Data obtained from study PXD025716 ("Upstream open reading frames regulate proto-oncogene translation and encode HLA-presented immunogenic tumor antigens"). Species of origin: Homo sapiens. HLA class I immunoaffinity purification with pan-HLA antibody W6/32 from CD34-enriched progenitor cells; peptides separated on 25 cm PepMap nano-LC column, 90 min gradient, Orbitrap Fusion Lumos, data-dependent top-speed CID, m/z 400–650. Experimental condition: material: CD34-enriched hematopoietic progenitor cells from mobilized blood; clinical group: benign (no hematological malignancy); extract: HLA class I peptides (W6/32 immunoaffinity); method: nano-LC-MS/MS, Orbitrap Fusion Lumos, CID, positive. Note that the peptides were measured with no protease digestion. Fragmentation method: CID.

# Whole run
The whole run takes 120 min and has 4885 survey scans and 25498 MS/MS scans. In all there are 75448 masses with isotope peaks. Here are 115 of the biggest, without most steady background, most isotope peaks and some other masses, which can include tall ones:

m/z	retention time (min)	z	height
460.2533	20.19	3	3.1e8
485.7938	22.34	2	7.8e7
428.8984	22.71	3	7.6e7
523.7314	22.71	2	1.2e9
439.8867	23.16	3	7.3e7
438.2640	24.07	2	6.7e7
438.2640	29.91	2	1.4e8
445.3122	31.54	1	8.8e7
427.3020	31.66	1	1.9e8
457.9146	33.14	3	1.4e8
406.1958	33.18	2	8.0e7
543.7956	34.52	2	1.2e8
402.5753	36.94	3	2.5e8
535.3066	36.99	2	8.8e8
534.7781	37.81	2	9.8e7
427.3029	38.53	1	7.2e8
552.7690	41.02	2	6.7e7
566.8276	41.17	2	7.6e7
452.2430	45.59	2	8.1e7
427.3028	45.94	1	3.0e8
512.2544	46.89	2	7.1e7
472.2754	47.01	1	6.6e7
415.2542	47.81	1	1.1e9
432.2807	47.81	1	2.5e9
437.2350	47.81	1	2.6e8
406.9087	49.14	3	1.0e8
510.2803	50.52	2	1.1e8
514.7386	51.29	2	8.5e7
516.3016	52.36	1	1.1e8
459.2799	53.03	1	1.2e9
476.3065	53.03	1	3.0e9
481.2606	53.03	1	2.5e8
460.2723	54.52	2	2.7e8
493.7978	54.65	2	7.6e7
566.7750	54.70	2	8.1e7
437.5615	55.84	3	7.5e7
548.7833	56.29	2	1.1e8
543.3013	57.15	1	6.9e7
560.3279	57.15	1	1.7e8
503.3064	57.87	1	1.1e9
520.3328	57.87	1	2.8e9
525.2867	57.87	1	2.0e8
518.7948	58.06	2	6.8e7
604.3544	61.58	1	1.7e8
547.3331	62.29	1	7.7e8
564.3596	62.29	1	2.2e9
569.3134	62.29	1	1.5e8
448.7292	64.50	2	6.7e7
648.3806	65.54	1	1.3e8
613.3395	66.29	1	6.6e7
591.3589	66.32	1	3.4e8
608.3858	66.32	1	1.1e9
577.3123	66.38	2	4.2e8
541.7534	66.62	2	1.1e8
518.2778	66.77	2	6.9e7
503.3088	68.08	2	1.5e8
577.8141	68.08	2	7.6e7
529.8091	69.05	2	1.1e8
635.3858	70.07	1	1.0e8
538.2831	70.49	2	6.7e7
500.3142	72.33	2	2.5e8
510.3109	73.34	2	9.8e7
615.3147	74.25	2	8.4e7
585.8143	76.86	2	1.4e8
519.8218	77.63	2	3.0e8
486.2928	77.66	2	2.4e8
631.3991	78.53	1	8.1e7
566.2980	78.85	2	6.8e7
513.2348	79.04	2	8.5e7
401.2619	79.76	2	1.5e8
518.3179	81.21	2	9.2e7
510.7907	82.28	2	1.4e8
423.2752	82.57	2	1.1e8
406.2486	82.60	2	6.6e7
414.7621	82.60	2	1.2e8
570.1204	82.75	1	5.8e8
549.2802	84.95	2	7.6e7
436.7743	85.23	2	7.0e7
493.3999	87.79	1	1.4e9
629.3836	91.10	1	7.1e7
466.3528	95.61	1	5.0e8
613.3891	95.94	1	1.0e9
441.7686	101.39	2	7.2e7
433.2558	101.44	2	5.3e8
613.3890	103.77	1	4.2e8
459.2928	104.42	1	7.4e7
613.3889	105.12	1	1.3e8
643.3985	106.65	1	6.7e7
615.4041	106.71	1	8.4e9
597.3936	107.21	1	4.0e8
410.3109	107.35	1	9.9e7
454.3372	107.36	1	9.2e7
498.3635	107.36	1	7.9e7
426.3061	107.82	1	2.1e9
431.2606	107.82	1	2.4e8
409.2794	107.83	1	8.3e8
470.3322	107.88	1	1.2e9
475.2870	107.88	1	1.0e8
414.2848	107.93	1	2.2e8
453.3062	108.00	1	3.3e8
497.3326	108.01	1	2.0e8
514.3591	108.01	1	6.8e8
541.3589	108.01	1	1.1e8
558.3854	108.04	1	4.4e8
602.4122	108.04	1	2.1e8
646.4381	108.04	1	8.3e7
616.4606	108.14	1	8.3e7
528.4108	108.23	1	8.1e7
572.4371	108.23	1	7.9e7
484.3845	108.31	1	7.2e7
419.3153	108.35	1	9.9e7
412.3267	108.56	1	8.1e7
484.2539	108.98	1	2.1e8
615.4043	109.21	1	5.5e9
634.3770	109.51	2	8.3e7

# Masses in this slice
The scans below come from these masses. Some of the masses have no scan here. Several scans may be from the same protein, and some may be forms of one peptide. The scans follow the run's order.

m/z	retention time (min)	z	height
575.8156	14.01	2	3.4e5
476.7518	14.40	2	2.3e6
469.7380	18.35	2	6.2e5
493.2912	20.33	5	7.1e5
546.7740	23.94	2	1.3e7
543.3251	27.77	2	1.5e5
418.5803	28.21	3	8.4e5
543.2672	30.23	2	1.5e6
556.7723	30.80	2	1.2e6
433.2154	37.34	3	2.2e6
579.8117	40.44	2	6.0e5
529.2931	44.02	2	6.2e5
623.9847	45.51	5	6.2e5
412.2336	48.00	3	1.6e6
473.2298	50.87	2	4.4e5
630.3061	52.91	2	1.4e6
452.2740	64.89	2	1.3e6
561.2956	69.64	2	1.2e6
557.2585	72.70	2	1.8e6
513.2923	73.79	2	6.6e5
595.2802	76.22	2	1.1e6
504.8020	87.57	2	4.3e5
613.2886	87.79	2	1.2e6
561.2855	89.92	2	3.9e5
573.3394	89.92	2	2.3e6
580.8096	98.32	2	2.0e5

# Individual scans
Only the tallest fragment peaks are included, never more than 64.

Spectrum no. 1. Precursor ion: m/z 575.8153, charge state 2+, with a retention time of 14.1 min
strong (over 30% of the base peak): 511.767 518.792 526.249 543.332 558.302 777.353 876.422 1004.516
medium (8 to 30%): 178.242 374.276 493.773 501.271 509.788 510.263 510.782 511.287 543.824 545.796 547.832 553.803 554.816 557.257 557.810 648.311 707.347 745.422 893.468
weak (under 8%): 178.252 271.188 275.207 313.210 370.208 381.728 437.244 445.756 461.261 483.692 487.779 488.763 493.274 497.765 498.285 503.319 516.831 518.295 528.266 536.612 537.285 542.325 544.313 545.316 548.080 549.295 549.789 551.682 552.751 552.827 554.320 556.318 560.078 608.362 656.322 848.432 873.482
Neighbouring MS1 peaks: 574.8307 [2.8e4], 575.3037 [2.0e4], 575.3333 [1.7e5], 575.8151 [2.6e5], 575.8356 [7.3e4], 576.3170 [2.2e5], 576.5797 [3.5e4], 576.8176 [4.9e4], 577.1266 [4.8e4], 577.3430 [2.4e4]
Interpretation: TRFNEEVKK [high, 99%]
Source protein: Integrin beta-3 (ITGB3, P05106)
Fragment ions:
  275.207 y2
  374.276 y3
  503.319 y4
  648.311 b5
  777.353 b6
  848.432 a7
  876.422 b7
  893.468 y7
  1004.516 b8

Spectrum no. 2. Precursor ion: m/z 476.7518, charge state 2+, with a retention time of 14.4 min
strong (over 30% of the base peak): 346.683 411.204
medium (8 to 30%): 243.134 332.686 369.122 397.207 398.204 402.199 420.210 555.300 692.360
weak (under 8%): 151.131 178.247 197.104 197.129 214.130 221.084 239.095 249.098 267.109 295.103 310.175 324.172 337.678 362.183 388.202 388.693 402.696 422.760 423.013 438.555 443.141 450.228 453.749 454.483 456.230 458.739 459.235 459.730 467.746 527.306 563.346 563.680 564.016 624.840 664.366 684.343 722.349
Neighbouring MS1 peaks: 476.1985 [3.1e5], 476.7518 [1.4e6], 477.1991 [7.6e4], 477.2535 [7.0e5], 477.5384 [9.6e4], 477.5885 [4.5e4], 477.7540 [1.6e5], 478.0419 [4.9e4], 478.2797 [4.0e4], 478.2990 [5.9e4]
Interpretation: GRQGGVHEL [high, 99%]
Source protein: Bromodomain adjacent to zinc finger domain protein 1A (BAZ1A, Q9NRL2)
Fragment ions:
  197.104 b2-NH3
  214.130 b2
  243.134 y2-H2O
  249.098 int. HE-H2O
  267.109 int. HE
  337.678 b7-H2O 2+
  346.683 b7 2+
  398.204 y3
  402.199 b8-H2O 2+
  402.696 b8-NH3 2+
  411.204 b8 2+
  456.230 b5
  467.746 p-H2O 2+
  527.306 a6
  555.300 b6
  664.366 a7
  692.360 b7
  722.349 y7-NH3

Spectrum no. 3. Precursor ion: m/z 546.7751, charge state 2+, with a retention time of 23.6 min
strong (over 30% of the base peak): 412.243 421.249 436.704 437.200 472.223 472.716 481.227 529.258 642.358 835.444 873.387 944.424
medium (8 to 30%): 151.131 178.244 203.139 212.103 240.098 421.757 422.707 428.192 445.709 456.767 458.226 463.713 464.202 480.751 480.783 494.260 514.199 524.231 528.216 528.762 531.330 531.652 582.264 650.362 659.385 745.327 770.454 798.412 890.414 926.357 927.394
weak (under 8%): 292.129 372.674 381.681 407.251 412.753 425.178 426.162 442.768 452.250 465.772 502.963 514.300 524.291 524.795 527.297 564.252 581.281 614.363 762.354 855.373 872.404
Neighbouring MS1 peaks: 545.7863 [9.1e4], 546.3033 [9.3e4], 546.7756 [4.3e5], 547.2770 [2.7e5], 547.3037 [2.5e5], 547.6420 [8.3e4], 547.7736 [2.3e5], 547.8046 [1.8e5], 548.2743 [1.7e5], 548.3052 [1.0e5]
Interpretation: QEGQRYQAL [high, 99%]
Source protein: Transforming acidic coiled-coil-containing protein 3 (TACC3, Q9Y6A5)
Fragment ions:
  203.139 y2
  240.098 b2-H2O
  292.129 int. YQ
  372.674 b6-H2O 2+
  381.681 b6 2+
  425.178 b4-H2O
  426.162 b4-NH3
  436.704 b7-H2O 2+
  437.200 b7-NH3 2+
  445.709 b7 2+
  472.223 b8-H2O 2+
  472.716 b8-NH3 2+
  481.227 b8 2+
  494.260 y4
  581.281 b5-H2O
  582.264 b5-NH3
  650.362 y5
  745.327 b6-NH3
  762.354 b6
  835.444 y7
  872.404 b7-H2O
  873.387 b7-NH3
  890.414 b7
  944.424 b8-NH3

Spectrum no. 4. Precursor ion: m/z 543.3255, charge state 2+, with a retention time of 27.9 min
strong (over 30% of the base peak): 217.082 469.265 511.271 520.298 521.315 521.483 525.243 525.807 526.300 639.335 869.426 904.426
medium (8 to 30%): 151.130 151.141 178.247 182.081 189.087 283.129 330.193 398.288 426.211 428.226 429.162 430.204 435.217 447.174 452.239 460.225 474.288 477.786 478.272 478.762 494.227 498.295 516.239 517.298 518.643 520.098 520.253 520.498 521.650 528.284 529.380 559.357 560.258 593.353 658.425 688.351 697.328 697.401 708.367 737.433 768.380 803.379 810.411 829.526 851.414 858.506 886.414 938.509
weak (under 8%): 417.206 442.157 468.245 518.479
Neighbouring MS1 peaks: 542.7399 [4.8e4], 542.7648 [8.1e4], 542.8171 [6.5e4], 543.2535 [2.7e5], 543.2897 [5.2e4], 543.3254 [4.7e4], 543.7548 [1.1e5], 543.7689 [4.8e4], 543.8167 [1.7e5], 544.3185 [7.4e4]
Interpretation: ARAEVGILTR [fairly high, 90%]
Source protein: Fibrocystin-L (PKHD1L1, Q86WI1)
Fragment ions:
  428.226 b4
  559.357 y5
  658.425 y6
  697.401 b7
  858.506 y8
Likely interfering peptide: SETELKDTY, 2+, precursor 543.25. Ions: y1 182.081, b2 217.082, y2 283.129, b4 447.174, b5 560.258, y5 639.335, b6 688.351, y6 768.380, b7 803.379, y7 869.426, b8 904.426

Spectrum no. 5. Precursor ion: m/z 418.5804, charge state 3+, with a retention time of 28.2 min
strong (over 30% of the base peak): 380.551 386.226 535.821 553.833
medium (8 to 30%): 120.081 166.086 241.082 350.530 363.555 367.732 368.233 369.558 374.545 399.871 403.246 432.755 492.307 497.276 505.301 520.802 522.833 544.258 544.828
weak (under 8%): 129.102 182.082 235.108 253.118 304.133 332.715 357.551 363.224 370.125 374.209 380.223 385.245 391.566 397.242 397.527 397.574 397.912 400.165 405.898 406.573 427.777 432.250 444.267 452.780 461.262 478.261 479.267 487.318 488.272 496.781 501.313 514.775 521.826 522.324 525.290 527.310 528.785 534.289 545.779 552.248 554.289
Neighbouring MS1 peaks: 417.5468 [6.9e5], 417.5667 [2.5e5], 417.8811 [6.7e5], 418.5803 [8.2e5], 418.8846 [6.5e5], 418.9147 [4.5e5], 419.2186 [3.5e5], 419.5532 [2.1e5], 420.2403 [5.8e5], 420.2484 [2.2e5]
Interpretation: VRWRKKFSF [fairly high, 90%]
Source protein: EEIG family member 2 (EEIG2, Q5T8I3)
Fragment ions:
  120.081 b2-NH3 2+
  166.086 y1
  235.108 y2-H2O
  253.118 y2
  427.777 b6 2+
  492.307 b7-H2O 2+
  501.313 b7 2+
  535.821 b8-H2O 2+
  544.828 b8 2+

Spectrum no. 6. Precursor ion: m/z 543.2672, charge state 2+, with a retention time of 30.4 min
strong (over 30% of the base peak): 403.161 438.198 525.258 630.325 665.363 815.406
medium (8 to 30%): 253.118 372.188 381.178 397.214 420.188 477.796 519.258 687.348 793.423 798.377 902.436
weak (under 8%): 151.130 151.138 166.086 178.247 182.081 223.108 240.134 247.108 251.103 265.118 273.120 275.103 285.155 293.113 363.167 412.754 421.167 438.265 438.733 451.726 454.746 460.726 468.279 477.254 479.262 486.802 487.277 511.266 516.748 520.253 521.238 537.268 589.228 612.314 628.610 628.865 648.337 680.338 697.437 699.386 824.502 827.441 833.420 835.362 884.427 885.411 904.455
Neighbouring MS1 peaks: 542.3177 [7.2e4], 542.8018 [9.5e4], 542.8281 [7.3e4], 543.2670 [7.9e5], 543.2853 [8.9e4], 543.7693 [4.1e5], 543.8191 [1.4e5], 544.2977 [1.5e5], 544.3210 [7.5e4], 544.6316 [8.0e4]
Interpretation: EYQKVGQSF [high, 99%]
Source protein: Sorting nexin-18 (SNX18, Q96RF0)
Fragment ions:
  166.086 y1
  253.118 y2
  265.118 a2
  273.120 int. GQS
  275.103 b2-H2O
  285.155 int. VGQ
  293.113 b2
  363.167 y3-H2O
  372.188 int. VGQS
  381.178 y3
  397.214 y7 2+
  403.161 b3-H2O
  420.188 y4-H2O
  438.198 y4
  451.726 b8-H2O 2+
  460.726 b8 2+
  519.258 y5-H2O
  537.268 y5
  630.325 b5-H2O
  648.337 b5
  665.363 y6
  687.348 b6-H2O
  793.423 y7
  815.406 b7-H2O
  833.420 b7
  902.436 b8-H2O

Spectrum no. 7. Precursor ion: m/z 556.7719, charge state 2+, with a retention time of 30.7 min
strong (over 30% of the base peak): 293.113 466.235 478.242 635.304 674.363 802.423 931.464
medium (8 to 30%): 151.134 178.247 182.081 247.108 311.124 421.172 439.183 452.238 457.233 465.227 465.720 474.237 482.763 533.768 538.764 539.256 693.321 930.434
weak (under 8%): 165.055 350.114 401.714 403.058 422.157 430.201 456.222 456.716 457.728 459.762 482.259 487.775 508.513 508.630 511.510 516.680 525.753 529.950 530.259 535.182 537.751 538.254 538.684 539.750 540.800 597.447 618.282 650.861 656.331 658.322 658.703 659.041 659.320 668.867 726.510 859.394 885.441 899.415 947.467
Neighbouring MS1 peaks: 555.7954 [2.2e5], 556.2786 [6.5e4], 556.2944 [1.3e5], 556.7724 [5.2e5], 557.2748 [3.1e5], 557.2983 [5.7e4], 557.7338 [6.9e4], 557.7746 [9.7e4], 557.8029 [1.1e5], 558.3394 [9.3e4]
Interpretation: GRTYPVQEY [high, 99%]
Source protein: ATP-dependent RNA helicase A (DHX9, Q08211)
Fragment ions:
  182.081 y1
  293.113 y2-H2O
  311.124 y2
  401.714 b7 2+
  421.172 y3-H2O
  422.157 y3-NH3
  439.183 y3
  457.233 b8-H2O 2+
  466.235 b8 2+
  478.242 b4
  538.254 y4
  618.282 y5-NH3
  635.304 y5
  674.363 b6
  802.423 b7
  899.415 y7
  931.464 b8

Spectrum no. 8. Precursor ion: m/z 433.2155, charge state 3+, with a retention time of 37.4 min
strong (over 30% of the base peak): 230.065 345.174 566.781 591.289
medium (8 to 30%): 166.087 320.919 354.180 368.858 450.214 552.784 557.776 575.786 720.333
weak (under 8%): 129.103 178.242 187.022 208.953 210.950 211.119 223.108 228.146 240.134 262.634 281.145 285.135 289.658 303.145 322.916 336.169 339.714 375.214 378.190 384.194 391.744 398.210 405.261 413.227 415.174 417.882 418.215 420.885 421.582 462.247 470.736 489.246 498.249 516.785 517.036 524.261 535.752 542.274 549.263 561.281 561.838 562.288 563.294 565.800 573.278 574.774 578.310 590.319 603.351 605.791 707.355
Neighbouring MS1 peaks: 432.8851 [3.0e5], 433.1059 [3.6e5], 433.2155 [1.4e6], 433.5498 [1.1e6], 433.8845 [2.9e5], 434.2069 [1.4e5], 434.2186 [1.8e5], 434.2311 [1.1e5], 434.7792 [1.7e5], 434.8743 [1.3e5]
Interpretation: ARFSEEKFHF [high, 99%]
Source protein: Bromodomain adjacent to zinc finger domain protein 1A (BAZ1A, Q9NRL2)
Fragment ions:
  166.087 y1
  211.119 b2-NH3
  228.146 b2
  281.145 y4-NH3 2+
  285.135 y2-H2O
  289.658 y4 2+
  303.145 y2
  345.174 y5-H2O 2+
  354.180 y5 2+
  375.214 b3
  413.227 int. KFH
  450.214 y3
  462.247 b4
  489.246 b8-H2O 2+
  498.249 b8 2+
  535.752 y8 2+
  542.274 int. EKFH
  557.776 b9-H2O 2+
  561.281 y4-NH3
  563.294 a5
  566.781 b9 2+
  573.278 b5-H2O
  578.310 y4
  591.289 b5
  707.355 y5
  720.333 b6

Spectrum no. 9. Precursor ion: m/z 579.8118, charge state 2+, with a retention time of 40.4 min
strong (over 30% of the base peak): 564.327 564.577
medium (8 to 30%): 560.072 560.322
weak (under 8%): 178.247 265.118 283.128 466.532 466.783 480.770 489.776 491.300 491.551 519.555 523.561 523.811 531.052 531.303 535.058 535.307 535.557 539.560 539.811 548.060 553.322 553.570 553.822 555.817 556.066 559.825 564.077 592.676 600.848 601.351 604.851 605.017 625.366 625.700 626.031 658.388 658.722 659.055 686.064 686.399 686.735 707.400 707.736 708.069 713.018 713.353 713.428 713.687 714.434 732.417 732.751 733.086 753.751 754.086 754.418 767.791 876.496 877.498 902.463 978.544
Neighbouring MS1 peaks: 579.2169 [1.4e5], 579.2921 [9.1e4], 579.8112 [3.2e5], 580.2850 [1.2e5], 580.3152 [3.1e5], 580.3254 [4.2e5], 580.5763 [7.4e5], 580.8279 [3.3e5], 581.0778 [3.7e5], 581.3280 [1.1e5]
Interpretation: IRTTQIYTY [very low, 35%]
Source protein: Translocation protein SEC63 homolog (SEC63, Q9UGP8), if the peptide is right
Fragment ions:
  265.118 y2-H2O
  283.128 y2
  480.770 b8-NH3 2+
  713.428 b6
  876.496 b7

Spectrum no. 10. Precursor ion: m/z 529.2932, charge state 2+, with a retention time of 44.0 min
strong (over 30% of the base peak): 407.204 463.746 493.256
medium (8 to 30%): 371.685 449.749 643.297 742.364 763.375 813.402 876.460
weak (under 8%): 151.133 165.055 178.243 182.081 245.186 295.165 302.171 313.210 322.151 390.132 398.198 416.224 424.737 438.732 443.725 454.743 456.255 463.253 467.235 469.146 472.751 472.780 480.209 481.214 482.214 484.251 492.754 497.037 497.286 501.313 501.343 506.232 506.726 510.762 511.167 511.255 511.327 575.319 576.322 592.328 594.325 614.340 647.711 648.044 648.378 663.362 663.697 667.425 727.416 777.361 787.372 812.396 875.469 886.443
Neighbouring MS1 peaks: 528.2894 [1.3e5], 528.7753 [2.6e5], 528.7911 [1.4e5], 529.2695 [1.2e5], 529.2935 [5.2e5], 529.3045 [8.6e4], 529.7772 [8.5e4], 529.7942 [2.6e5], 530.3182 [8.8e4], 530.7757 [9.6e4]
Interpretation: RFSDHVALL [high, 98%]
Source protein: ATP-dependent RNA helicase A (DHX9, Q08211)
Fragment ions:
  245.186 y2
  322.151 b5 2+
  371.685 b6 2+
  398.198 b7-H2O 2+
  407.204 b7 2+
  454.743 b8-H2O 2+
  463.746 b8 2+
  506.232 b4
  643.297 b5
  742.364 b6
  813.402 b7

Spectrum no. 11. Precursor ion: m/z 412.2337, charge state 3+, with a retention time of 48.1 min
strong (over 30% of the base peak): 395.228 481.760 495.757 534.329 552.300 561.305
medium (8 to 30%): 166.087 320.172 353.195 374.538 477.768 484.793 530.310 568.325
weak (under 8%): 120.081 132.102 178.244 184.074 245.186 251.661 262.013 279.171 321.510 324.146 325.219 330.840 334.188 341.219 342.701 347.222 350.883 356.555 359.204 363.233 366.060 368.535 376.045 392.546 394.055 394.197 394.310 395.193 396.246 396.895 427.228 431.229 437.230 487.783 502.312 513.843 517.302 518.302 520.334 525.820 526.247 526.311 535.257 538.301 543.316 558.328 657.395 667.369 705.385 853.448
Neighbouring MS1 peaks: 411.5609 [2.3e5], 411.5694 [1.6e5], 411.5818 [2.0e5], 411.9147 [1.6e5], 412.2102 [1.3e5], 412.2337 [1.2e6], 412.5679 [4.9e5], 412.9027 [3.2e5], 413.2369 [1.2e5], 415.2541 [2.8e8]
Interpretation: RYPIHWHLL [high, 99%]
Source protein: Fibrocystin-L (PKHD1L1, Q86WI1)
Fragment ions:
  132.102 y1
  245.186 y2
  320.172 b2
  334.188 b5 2+
  353.195 y5 2+
  427.228 b6 2+
  437.230 int. IHW
  495.757 b7 2+
  502.312 a4
  530.310 b4
  552.300 b8 2+
  568.325 y4
  667.369 b5
  705.385 y5
  853.448 b6

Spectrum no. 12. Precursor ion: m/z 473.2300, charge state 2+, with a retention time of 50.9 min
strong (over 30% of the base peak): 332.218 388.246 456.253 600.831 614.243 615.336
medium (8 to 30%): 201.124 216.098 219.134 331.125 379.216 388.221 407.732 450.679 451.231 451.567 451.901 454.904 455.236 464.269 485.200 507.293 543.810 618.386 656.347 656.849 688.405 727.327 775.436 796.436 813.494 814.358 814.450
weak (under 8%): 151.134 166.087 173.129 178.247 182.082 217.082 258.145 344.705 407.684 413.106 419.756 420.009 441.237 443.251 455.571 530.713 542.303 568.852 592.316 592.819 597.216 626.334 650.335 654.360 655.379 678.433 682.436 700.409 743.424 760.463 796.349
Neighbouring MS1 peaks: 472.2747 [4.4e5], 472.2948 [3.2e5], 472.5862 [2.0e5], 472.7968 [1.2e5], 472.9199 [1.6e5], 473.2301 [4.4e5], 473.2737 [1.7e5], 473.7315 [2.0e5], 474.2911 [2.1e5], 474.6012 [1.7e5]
Interpretation: SENPGEISL [high, 99%]
Source protein: Sorting nexin-18 (SNX18, Q96RF0)
Fragment ions:
  201.124 y2-H2O
  217.082 b2
  219.134 y2
  331.125 b3
  332.218 y3
  443.251 y4-H2O
  485.200 b5
  597.216 b6-NH3
  614.243 b6
  615.336 y6
  727.327 b7
  796.349 b8-H2O
  814.358 b8

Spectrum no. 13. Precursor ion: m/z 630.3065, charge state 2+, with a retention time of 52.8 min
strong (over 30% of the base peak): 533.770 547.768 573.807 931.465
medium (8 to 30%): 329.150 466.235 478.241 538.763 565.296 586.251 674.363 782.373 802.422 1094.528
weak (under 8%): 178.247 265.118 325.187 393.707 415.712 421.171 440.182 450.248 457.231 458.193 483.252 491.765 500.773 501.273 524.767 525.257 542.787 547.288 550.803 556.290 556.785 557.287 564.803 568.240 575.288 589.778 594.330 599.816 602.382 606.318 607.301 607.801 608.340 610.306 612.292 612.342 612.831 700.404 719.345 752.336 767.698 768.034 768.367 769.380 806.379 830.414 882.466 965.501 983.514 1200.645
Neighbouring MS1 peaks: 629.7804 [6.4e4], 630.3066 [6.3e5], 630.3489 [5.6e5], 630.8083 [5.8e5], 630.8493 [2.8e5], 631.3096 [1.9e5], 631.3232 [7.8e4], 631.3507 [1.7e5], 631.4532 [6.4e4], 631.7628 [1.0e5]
Compared with scan 7, the neutral mass is about 147.07 Da heavier. The peaks in common include that scan's b4, b6, b7, b8 and b8 2+. Moved by the same mass: scan 7's y1 to 329.150 (y2 here), y2 to 458.193 (y3 here), y3 to 586.251 (y4 here), y5 to 782.373 (y6 here).
Interpretation: GRTYPVQEYF [high, 99%]
Source protein: ATP-dependent RNA helicase A (DHX9, Q08211)
Fragment ions:
  265.118 int. TY
  325.187 int. PVQ
  329.150 y2
  421.171 int. QEY
  440.182 y3-H2O
  450.248 a4
  457.231 b8-H2O 2+
  458.193 y3
  466.235 b8 2+
  478.241 b4
  538.763 b9-H2O 2+
  547.768 b9 2+
  557.287 b5-H2O
  568.240 y4-H2O
  575.288 b5
  586.251 y4
  674.363 b6
  782.373 y6
  802.422 b7
  931.465 b8
  1094.528 b9

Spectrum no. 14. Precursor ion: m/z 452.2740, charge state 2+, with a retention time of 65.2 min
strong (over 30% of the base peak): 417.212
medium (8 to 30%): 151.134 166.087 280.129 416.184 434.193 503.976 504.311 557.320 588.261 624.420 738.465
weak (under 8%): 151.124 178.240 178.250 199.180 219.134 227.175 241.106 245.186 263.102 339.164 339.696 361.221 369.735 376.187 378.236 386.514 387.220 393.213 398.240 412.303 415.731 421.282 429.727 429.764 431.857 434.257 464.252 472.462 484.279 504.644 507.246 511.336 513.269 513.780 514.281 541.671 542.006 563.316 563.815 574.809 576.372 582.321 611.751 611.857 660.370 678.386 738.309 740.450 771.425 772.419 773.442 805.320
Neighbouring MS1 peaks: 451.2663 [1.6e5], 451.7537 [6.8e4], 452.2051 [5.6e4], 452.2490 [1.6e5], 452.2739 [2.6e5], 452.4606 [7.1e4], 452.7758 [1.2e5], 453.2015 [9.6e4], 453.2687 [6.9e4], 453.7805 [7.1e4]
Interpretation: RLGLALNF [medium, 80%]
Source protein: 14-3-3 protein eta (YWHAH, Q04917) (or a close relative), if the peptide is right
Fragment ions:
  166.087 y1
  263.102 y2-NH3
  280.129 y2
  361.221 b7-NH3 2+
  369.735 b7 2+
  376.187 y3-NH3
  393.213 y3
  464.252 y4
  511.336 b5
  624.420 b6
  738.465 b7

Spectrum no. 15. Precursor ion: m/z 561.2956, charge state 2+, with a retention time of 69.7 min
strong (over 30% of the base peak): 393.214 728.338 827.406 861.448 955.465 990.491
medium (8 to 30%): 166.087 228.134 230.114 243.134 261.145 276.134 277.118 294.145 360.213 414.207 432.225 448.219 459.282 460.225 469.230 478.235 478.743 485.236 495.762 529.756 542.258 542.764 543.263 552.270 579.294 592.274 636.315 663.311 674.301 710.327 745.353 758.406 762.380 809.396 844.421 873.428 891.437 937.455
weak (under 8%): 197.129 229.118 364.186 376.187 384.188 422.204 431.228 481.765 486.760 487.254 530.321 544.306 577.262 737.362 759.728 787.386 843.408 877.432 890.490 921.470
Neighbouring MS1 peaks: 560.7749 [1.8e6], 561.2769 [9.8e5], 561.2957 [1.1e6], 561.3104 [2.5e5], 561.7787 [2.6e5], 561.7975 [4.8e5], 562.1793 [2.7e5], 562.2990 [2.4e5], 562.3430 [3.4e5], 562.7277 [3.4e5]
Interpretation: SLYGGNAVVEL [high, 99%]
Source protein: Renin receptor (ATP6AP2, O75787)
Fragment ions:
  243.134 y2-H2O
  261.145 y2
  360.213 y3
  364.186 b3
  459.282 y4
  478.235 b5
  530.321 y5
  592.274 b6
  663.311 b7
  745.353 b8-NH3
  758.406 y8
  762.380 b8
  844.421 b9-NH3
  861.448 b9
  921.470 y9
  990.491 b10
Likely interfering peptide: TQPGTGWVQF, 2+, precursor 560.77. Ions: y1 166.087, b2 230.114, y2 294.145, b4 384.188, y3 393.214, b5 485.236, b6 542.258, y4 579.294, y5 636.315, b7 728.338, y6 737.362, b8 827.406, y8 891.437, b9 955.465

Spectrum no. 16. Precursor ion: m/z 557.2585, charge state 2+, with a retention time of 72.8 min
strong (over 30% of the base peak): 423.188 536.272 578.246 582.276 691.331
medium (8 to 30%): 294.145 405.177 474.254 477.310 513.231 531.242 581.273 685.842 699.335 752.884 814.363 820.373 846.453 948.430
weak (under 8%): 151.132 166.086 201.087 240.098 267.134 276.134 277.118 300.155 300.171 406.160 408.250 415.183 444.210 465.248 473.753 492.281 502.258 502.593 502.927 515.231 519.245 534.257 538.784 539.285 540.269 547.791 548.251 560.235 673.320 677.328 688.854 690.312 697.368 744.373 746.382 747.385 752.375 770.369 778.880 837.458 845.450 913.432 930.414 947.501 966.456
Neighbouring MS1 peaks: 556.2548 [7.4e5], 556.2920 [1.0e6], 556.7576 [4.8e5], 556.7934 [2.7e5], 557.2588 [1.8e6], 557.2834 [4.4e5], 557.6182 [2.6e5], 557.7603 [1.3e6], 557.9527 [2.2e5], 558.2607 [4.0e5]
Interpretation: AEVDYLEQF [high, 99%]
Source protein: Transforming acidic coiled-coil-containing protein 3 (TACC3, Q9Y6A5)
Fragment ions:
  166.086 y1
  201.087 b2
  276.134 y2-H2O
  277.118 y2-NH3
  294.145 y2
  300.155 b3
  405.177 y3-H2O
  406.160 y3-NH3
  415.183 b4
  423.188 y3
  519.245 y4-NH3
  534.257 int. YLEQ
  536.272 y4
  548.251 p-H2O 2+
  560.235 b5-H2O
  578.246 b5
  673.320 b6-H2O
  691.331 b6
  699.335 y5
  814.363 y6
  820.373 b7
  913.432 y7
  930.414 b8-H2O
  948.430 b8

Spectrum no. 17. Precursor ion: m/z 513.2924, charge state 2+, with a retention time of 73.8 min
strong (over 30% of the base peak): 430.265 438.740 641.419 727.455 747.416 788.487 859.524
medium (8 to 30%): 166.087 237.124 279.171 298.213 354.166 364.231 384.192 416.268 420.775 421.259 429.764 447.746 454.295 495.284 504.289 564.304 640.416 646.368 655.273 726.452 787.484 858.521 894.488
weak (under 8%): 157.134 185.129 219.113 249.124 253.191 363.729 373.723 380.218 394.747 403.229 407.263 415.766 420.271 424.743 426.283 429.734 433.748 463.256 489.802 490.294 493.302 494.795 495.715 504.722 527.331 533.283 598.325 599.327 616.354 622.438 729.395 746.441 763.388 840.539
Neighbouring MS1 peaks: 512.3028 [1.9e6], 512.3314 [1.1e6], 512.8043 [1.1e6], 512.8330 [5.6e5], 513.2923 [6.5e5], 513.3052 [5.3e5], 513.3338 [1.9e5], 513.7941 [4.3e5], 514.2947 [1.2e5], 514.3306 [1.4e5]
Interpretation: ARASFLTFL [fairly high, 95%]
Source protein: Solute carrier family 12 member 9 (SLC12A9, Q9BXP2)
Fragment ions:
  279.171 y2
  380.218 y3
  438.740 b8-H2O 2+
  447.746 b8 2+
  493.302 y4
  504.289 p-H2O 2+
  533.283 b5
  646.368 b6
  747.416 b7
  894.488 b8
Likely interfering peptide: GRIVTIFAF, 2+, precursor 512.30. Ions: y1 166.087, y2 237.124, y3 384.192, b4 426.283, b5 527.331, y5 598.325, b6 640.416, b7 787.484, b8 858.521

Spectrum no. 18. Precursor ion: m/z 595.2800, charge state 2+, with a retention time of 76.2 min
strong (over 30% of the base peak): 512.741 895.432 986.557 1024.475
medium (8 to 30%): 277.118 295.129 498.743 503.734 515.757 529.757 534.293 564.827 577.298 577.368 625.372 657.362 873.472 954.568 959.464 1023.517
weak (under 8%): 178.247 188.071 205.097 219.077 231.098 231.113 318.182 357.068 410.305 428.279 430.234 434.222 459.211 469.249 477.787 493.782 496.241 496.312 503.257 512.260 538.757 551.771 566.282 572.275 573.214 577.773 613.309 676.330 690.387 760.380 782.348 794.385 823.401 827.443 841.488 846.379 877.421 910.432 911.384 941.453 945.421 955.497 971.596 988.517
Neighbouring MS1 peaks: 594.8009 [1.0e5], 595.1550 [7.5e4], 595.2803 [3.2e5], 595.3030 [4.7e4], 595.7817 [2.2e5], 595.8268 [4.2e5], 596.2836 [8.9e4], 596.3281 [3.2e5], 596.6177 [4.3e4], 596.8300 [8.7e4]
Interpretation: TEIDHWLEF [high, 99%]
Source protein: Bifunctional glutamate/proline--tRNA ligase (EPRS1, P07814)
Fragment ions:
  231.098 b2
  277.118 y2-H2O
  295.129 y2
  459.211 b4
  503.734 b8-H2O 2+
  512.741 b8 2+
  782.348 b6
  846.379 y6
  877.421 b7-H2O
  895.432 b7
  941.453 y7-H2O
  959.464 y7
  1024.475 b8
Likely interfering peptide: AEFKEAFSLF, 2+, precursor 594.80. Ions: b6 676.330, b7 823.401, b8 910.432, y8 988.517, b9 1023.517

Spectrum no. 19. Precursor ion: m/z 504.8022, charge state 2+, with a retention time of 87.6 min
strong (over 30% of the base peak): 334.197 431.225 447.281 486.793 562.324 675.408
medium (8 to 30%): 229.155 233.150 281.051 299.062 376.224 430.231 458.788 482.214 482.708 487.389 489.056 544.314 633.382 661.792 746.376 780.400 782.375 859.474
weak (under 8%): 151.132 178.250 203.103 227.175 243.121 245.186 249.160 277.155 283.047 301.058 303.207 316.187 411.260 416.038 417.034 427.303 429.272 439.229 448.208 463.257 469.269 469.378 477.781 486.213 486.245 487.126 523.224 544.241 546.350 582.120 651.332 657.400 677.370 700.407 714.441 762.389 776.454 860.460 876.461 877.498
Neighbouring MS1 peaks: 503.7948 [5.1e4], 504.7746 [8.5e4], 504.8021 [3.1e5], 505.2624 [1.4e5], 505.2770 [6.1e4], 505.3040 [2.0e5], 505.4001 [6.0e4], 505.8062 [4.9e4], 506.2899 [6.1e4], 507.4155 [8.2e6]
Interpretation: YLVSVLTTL [high, 99%]
Source protein: Solute carrier organic anion transporter family member 3A1 (SLCO3A1, Q9UIG8)
Fragment ions:
  203.103 int. TT
  233.150 y2
  249.160 a2
  277.155 b2
  316.187 y3-H2O
  334.197 y3
  376.224 b3
  429.272 y4-H2O
  447.281 y4
  463.257 b4
  544.314 b5-H2O
  546.350 y5
  562.324 b5
  633.382 y6
  657.400 b6-H2O
  675.408 b6
  714.441 y7-H2O
  776.454 b7
  877.498 b8

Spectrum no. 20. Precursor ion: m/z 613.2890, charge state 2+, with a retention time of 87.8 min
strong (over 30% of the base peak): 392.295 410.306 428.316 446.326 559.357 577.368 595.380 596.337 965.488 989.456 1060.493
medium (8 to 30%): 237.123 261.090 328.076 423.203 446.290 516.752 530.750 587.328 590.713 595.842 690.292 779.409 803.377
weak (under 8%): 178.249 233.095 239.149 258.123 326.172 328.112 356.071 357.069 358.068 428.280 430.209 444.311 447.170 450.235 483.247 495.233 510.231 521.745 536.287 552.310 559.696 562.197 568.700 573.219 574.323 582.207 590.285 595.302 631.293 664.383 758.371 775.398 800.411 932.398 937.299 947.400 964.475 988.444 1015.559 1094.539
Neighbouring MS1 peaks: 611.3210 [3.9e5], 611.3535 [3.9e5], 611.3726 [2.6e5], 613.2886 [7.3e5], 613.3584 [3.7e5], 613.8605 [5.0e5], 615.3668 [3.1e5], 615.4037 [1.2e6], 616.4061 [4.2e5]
Interpretation: MEWDKIWAF [high, 99%]
Source protein: Bifunctional glutamate/proline--tRNA ligase (EPRS1, P07814)
Fragment ions:
  233.095 a2
  237.123 y2
  261.090 b2
  423.203 y3
  430.209 int. WDK
  447.170 b3
  483.247 y7 2+
  495.233 b7 2+
  521.745 b8-H2O 2+
  530.750 b8 2+
  536.287 y4
  562.197 b4
  664.383 y5
  690.292 b5
  779.409 y6
  803.377 b6
  965.488 y7
  989.456 b7
  1060.493 b8
  1094.539 y8

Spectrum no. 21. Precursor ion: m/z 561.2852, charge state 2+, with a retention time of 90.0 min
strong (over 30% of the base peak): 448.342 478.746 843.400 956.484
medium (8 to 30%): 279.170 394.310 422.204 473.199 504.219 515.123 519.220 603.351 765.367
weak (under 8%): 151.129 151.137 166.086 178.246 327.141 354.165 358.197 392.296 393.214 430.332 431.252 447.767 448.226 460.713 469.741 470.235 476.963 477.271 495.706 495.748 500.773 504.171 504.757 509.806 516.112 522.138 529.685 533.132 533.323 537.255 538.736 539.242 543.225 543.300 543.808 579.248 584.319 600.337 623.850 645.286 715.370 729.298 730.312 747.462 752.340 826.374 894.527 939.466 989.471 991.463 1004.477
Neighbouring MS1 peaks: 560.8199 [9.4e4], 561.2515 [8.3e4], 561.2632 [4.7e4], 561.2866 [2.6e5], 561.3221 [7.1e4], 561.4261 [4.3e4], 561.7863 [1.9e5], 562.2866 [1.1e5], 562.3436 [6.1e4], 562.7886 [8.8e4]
Interpretation: QEGGFPNILF [fairly high, 90%]
Source protein: Interleukin-1 receptor-associated kinase 3 (IRAK3, Q9Y616)
Fragment ions:
  166.086 y1
  279.170 y2
  519.220 b5
  603.351 y5
  730.312 b7
  826.374 b8-NH3
  843.400 b8
  956.484 b9

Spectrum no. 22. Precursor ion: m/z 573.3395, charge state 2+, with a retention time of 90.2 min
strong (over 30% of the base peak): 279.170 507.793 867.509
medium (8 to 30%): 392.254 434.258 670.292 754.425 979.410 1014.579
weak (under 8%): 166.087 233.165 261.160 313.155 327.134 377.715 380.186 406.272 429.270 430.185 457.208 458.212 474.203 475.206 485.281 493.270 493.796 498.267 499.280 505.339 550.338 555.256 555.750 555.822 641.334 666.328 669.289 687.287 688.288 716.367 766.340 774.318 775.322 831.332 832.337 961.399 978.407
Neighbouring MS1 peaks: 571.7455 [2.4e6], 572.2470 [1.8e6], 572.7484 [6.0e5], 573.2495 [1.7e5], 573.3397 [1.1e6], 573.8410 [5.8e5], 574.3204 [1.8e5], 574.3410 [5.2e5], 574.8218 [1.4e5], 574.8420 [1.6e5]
Interpretation: HLINYIIFL [high, 99%]
Source protein: Transmembrane protein 41B (TMEM41B, Q5BJD5)
Fragment ions:
  261.160 y2-H2O
  279.170 y2
  377.715 b6 2+
  392.254 y3
  434.258 b7 2+
  499.280 b8-NH3 2+
  505.339 y4
  507.793 b8 2+
  641.334 b5
  754.425 b6
  867.509 b7
  1014.579 b8

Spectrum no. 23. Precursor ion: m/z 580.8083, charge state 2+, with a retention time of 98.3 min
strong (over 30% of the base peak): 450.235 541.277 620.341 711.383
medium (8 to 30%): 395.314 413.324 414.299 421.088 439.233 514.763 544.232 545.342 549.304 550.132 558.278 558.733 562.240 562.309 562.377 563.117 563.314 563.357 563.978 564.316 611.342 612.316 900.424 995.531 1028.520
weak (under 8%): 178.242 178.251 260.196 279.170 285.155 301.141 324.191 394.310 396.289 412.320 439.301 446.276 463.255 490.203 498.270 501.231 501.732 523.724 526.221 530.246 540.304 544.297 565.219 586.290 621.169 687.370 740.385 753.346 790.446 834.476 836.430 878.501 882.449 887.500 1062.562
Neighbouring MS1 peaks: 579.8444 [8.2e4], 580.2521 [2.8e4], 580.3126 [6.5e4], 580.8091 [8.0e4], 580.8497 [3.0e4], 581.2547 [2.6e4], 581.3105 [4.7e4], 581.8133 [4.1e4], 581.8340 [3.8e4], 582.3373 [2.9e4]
Interpretation: SWPGLAVGNLF [high, 99%]
Source protein: Renin receptor (ATP6AP2, O75787)
Fragment ions:
  279.170 y2
  285.155 int. GNL
  450.235 y4
  541.277 b5
  549.304 y5
  612.316 b6
  620.341 y6
  711.383 b7
  790.446 y8
  882.449 b9
  887.500 y9
  995.531 b10

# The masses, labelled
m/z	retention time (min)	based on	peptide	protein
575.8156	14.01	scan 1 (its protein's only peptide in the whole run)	TRFNEEVKK	ITGB3 (rests on one peptide)
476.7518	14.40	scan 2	GRQGGVHEL	BAZ1A
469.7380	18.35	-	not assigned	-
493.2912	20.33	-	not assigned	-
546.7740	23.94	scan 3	QEGQRYQAL	TACC3
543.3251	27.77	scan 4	ARAEVGILTR	PKHD1L1
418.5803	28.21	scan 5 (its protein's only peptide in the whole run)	VRWRKKFSF	EEIG2 (rests on one peptide)
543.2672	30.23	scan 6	EYQKVGQSF	SNX18
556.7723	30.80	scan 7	GRTYPVQEY	DHX9
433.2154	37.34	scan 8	ARFSEEKFHF	BAZ1A
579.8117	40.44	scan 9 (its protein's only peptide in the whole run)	IRTTQIYTY (only a guess)	SEC63, if the peptide is right (rests on one peptide)
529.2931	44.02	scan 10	RFSDHVALL	DHX9
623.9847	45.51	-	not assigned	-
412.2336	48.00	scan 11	RYPIHWHLL	PKHD1L1
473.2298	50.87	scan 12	SENPGEISL	SNX18
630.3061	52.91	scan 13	GRTYPVQEYF	DHX9
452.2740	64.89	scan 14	RLGLALNF (uncertain)	YWHAH (or a close relative), if the peptide is right
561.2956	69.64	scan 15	SLYGGNAVVEL	ATP6AP2
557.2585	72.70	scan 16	AEVDYLEQF	TACC3
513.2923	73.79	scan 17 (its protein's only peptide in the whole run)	ARASFLTFL	SLC12A9 (rests on one peptide)
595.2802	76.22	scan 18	TEIDHWLEF	EPRS1
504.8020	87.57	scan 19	YLVSVLTTL	SLCO3A1
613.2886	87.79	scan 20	MEWDKIWAF	EPRS1
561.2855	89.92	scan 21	QEGGFPNILF	IRAK3
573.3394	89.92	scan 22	HLINYIIFL	TMEM41B
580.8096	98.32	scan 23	SWPGLAVGNLF	ATP6AP2

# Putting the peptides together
- Scans 2 and 8: 2 peptides of Bromodomain adjacent to zinc finger domain protein 1A (BAZ1A, Q9NRL2). These scans cover residues 934-943 and 1427-1435 of its 1556 residues.
- Scans 3 and 16: 2 peptides of Transforming acidic coiled-coil-containing protein 3 (TACC3, Q9Y6A5). These scans cover residues 536-544 and 759-767 of its 838 residues.
- Scans 4 and 11: 2 peptides of Fibrocystin-L (PKHD1L1, Q86WI1). These scans cover residues 2381-2390 and 2473-2481 of its 4243 residues.
- Scans 6 and 12: 2 peptides of Sorting nexin-18 (SNX18, Q96RF0). These scans cover residues 13-21 and 463-471 of its 628 residues.
- Scans 7, 10 and 13: 3 peptides of ATP-dependent RNA helicase A (DHX9, Q08211). These scans cover residues 565-574 and 911-919 of its 1270 residues.
- Scans 15 and 23: 2 peptides of Renin receptor (ATP6AP2, O75787). These scans cover residues 59-69 and 253-263 of its 350 residues.
- Scans 18 and 20: 2 peptides of Bifunctional glutamate/proline--tRNA ligase (EPRS1, P07814). These scans cover residues 76-84 and 487-495 of its 1512 residues.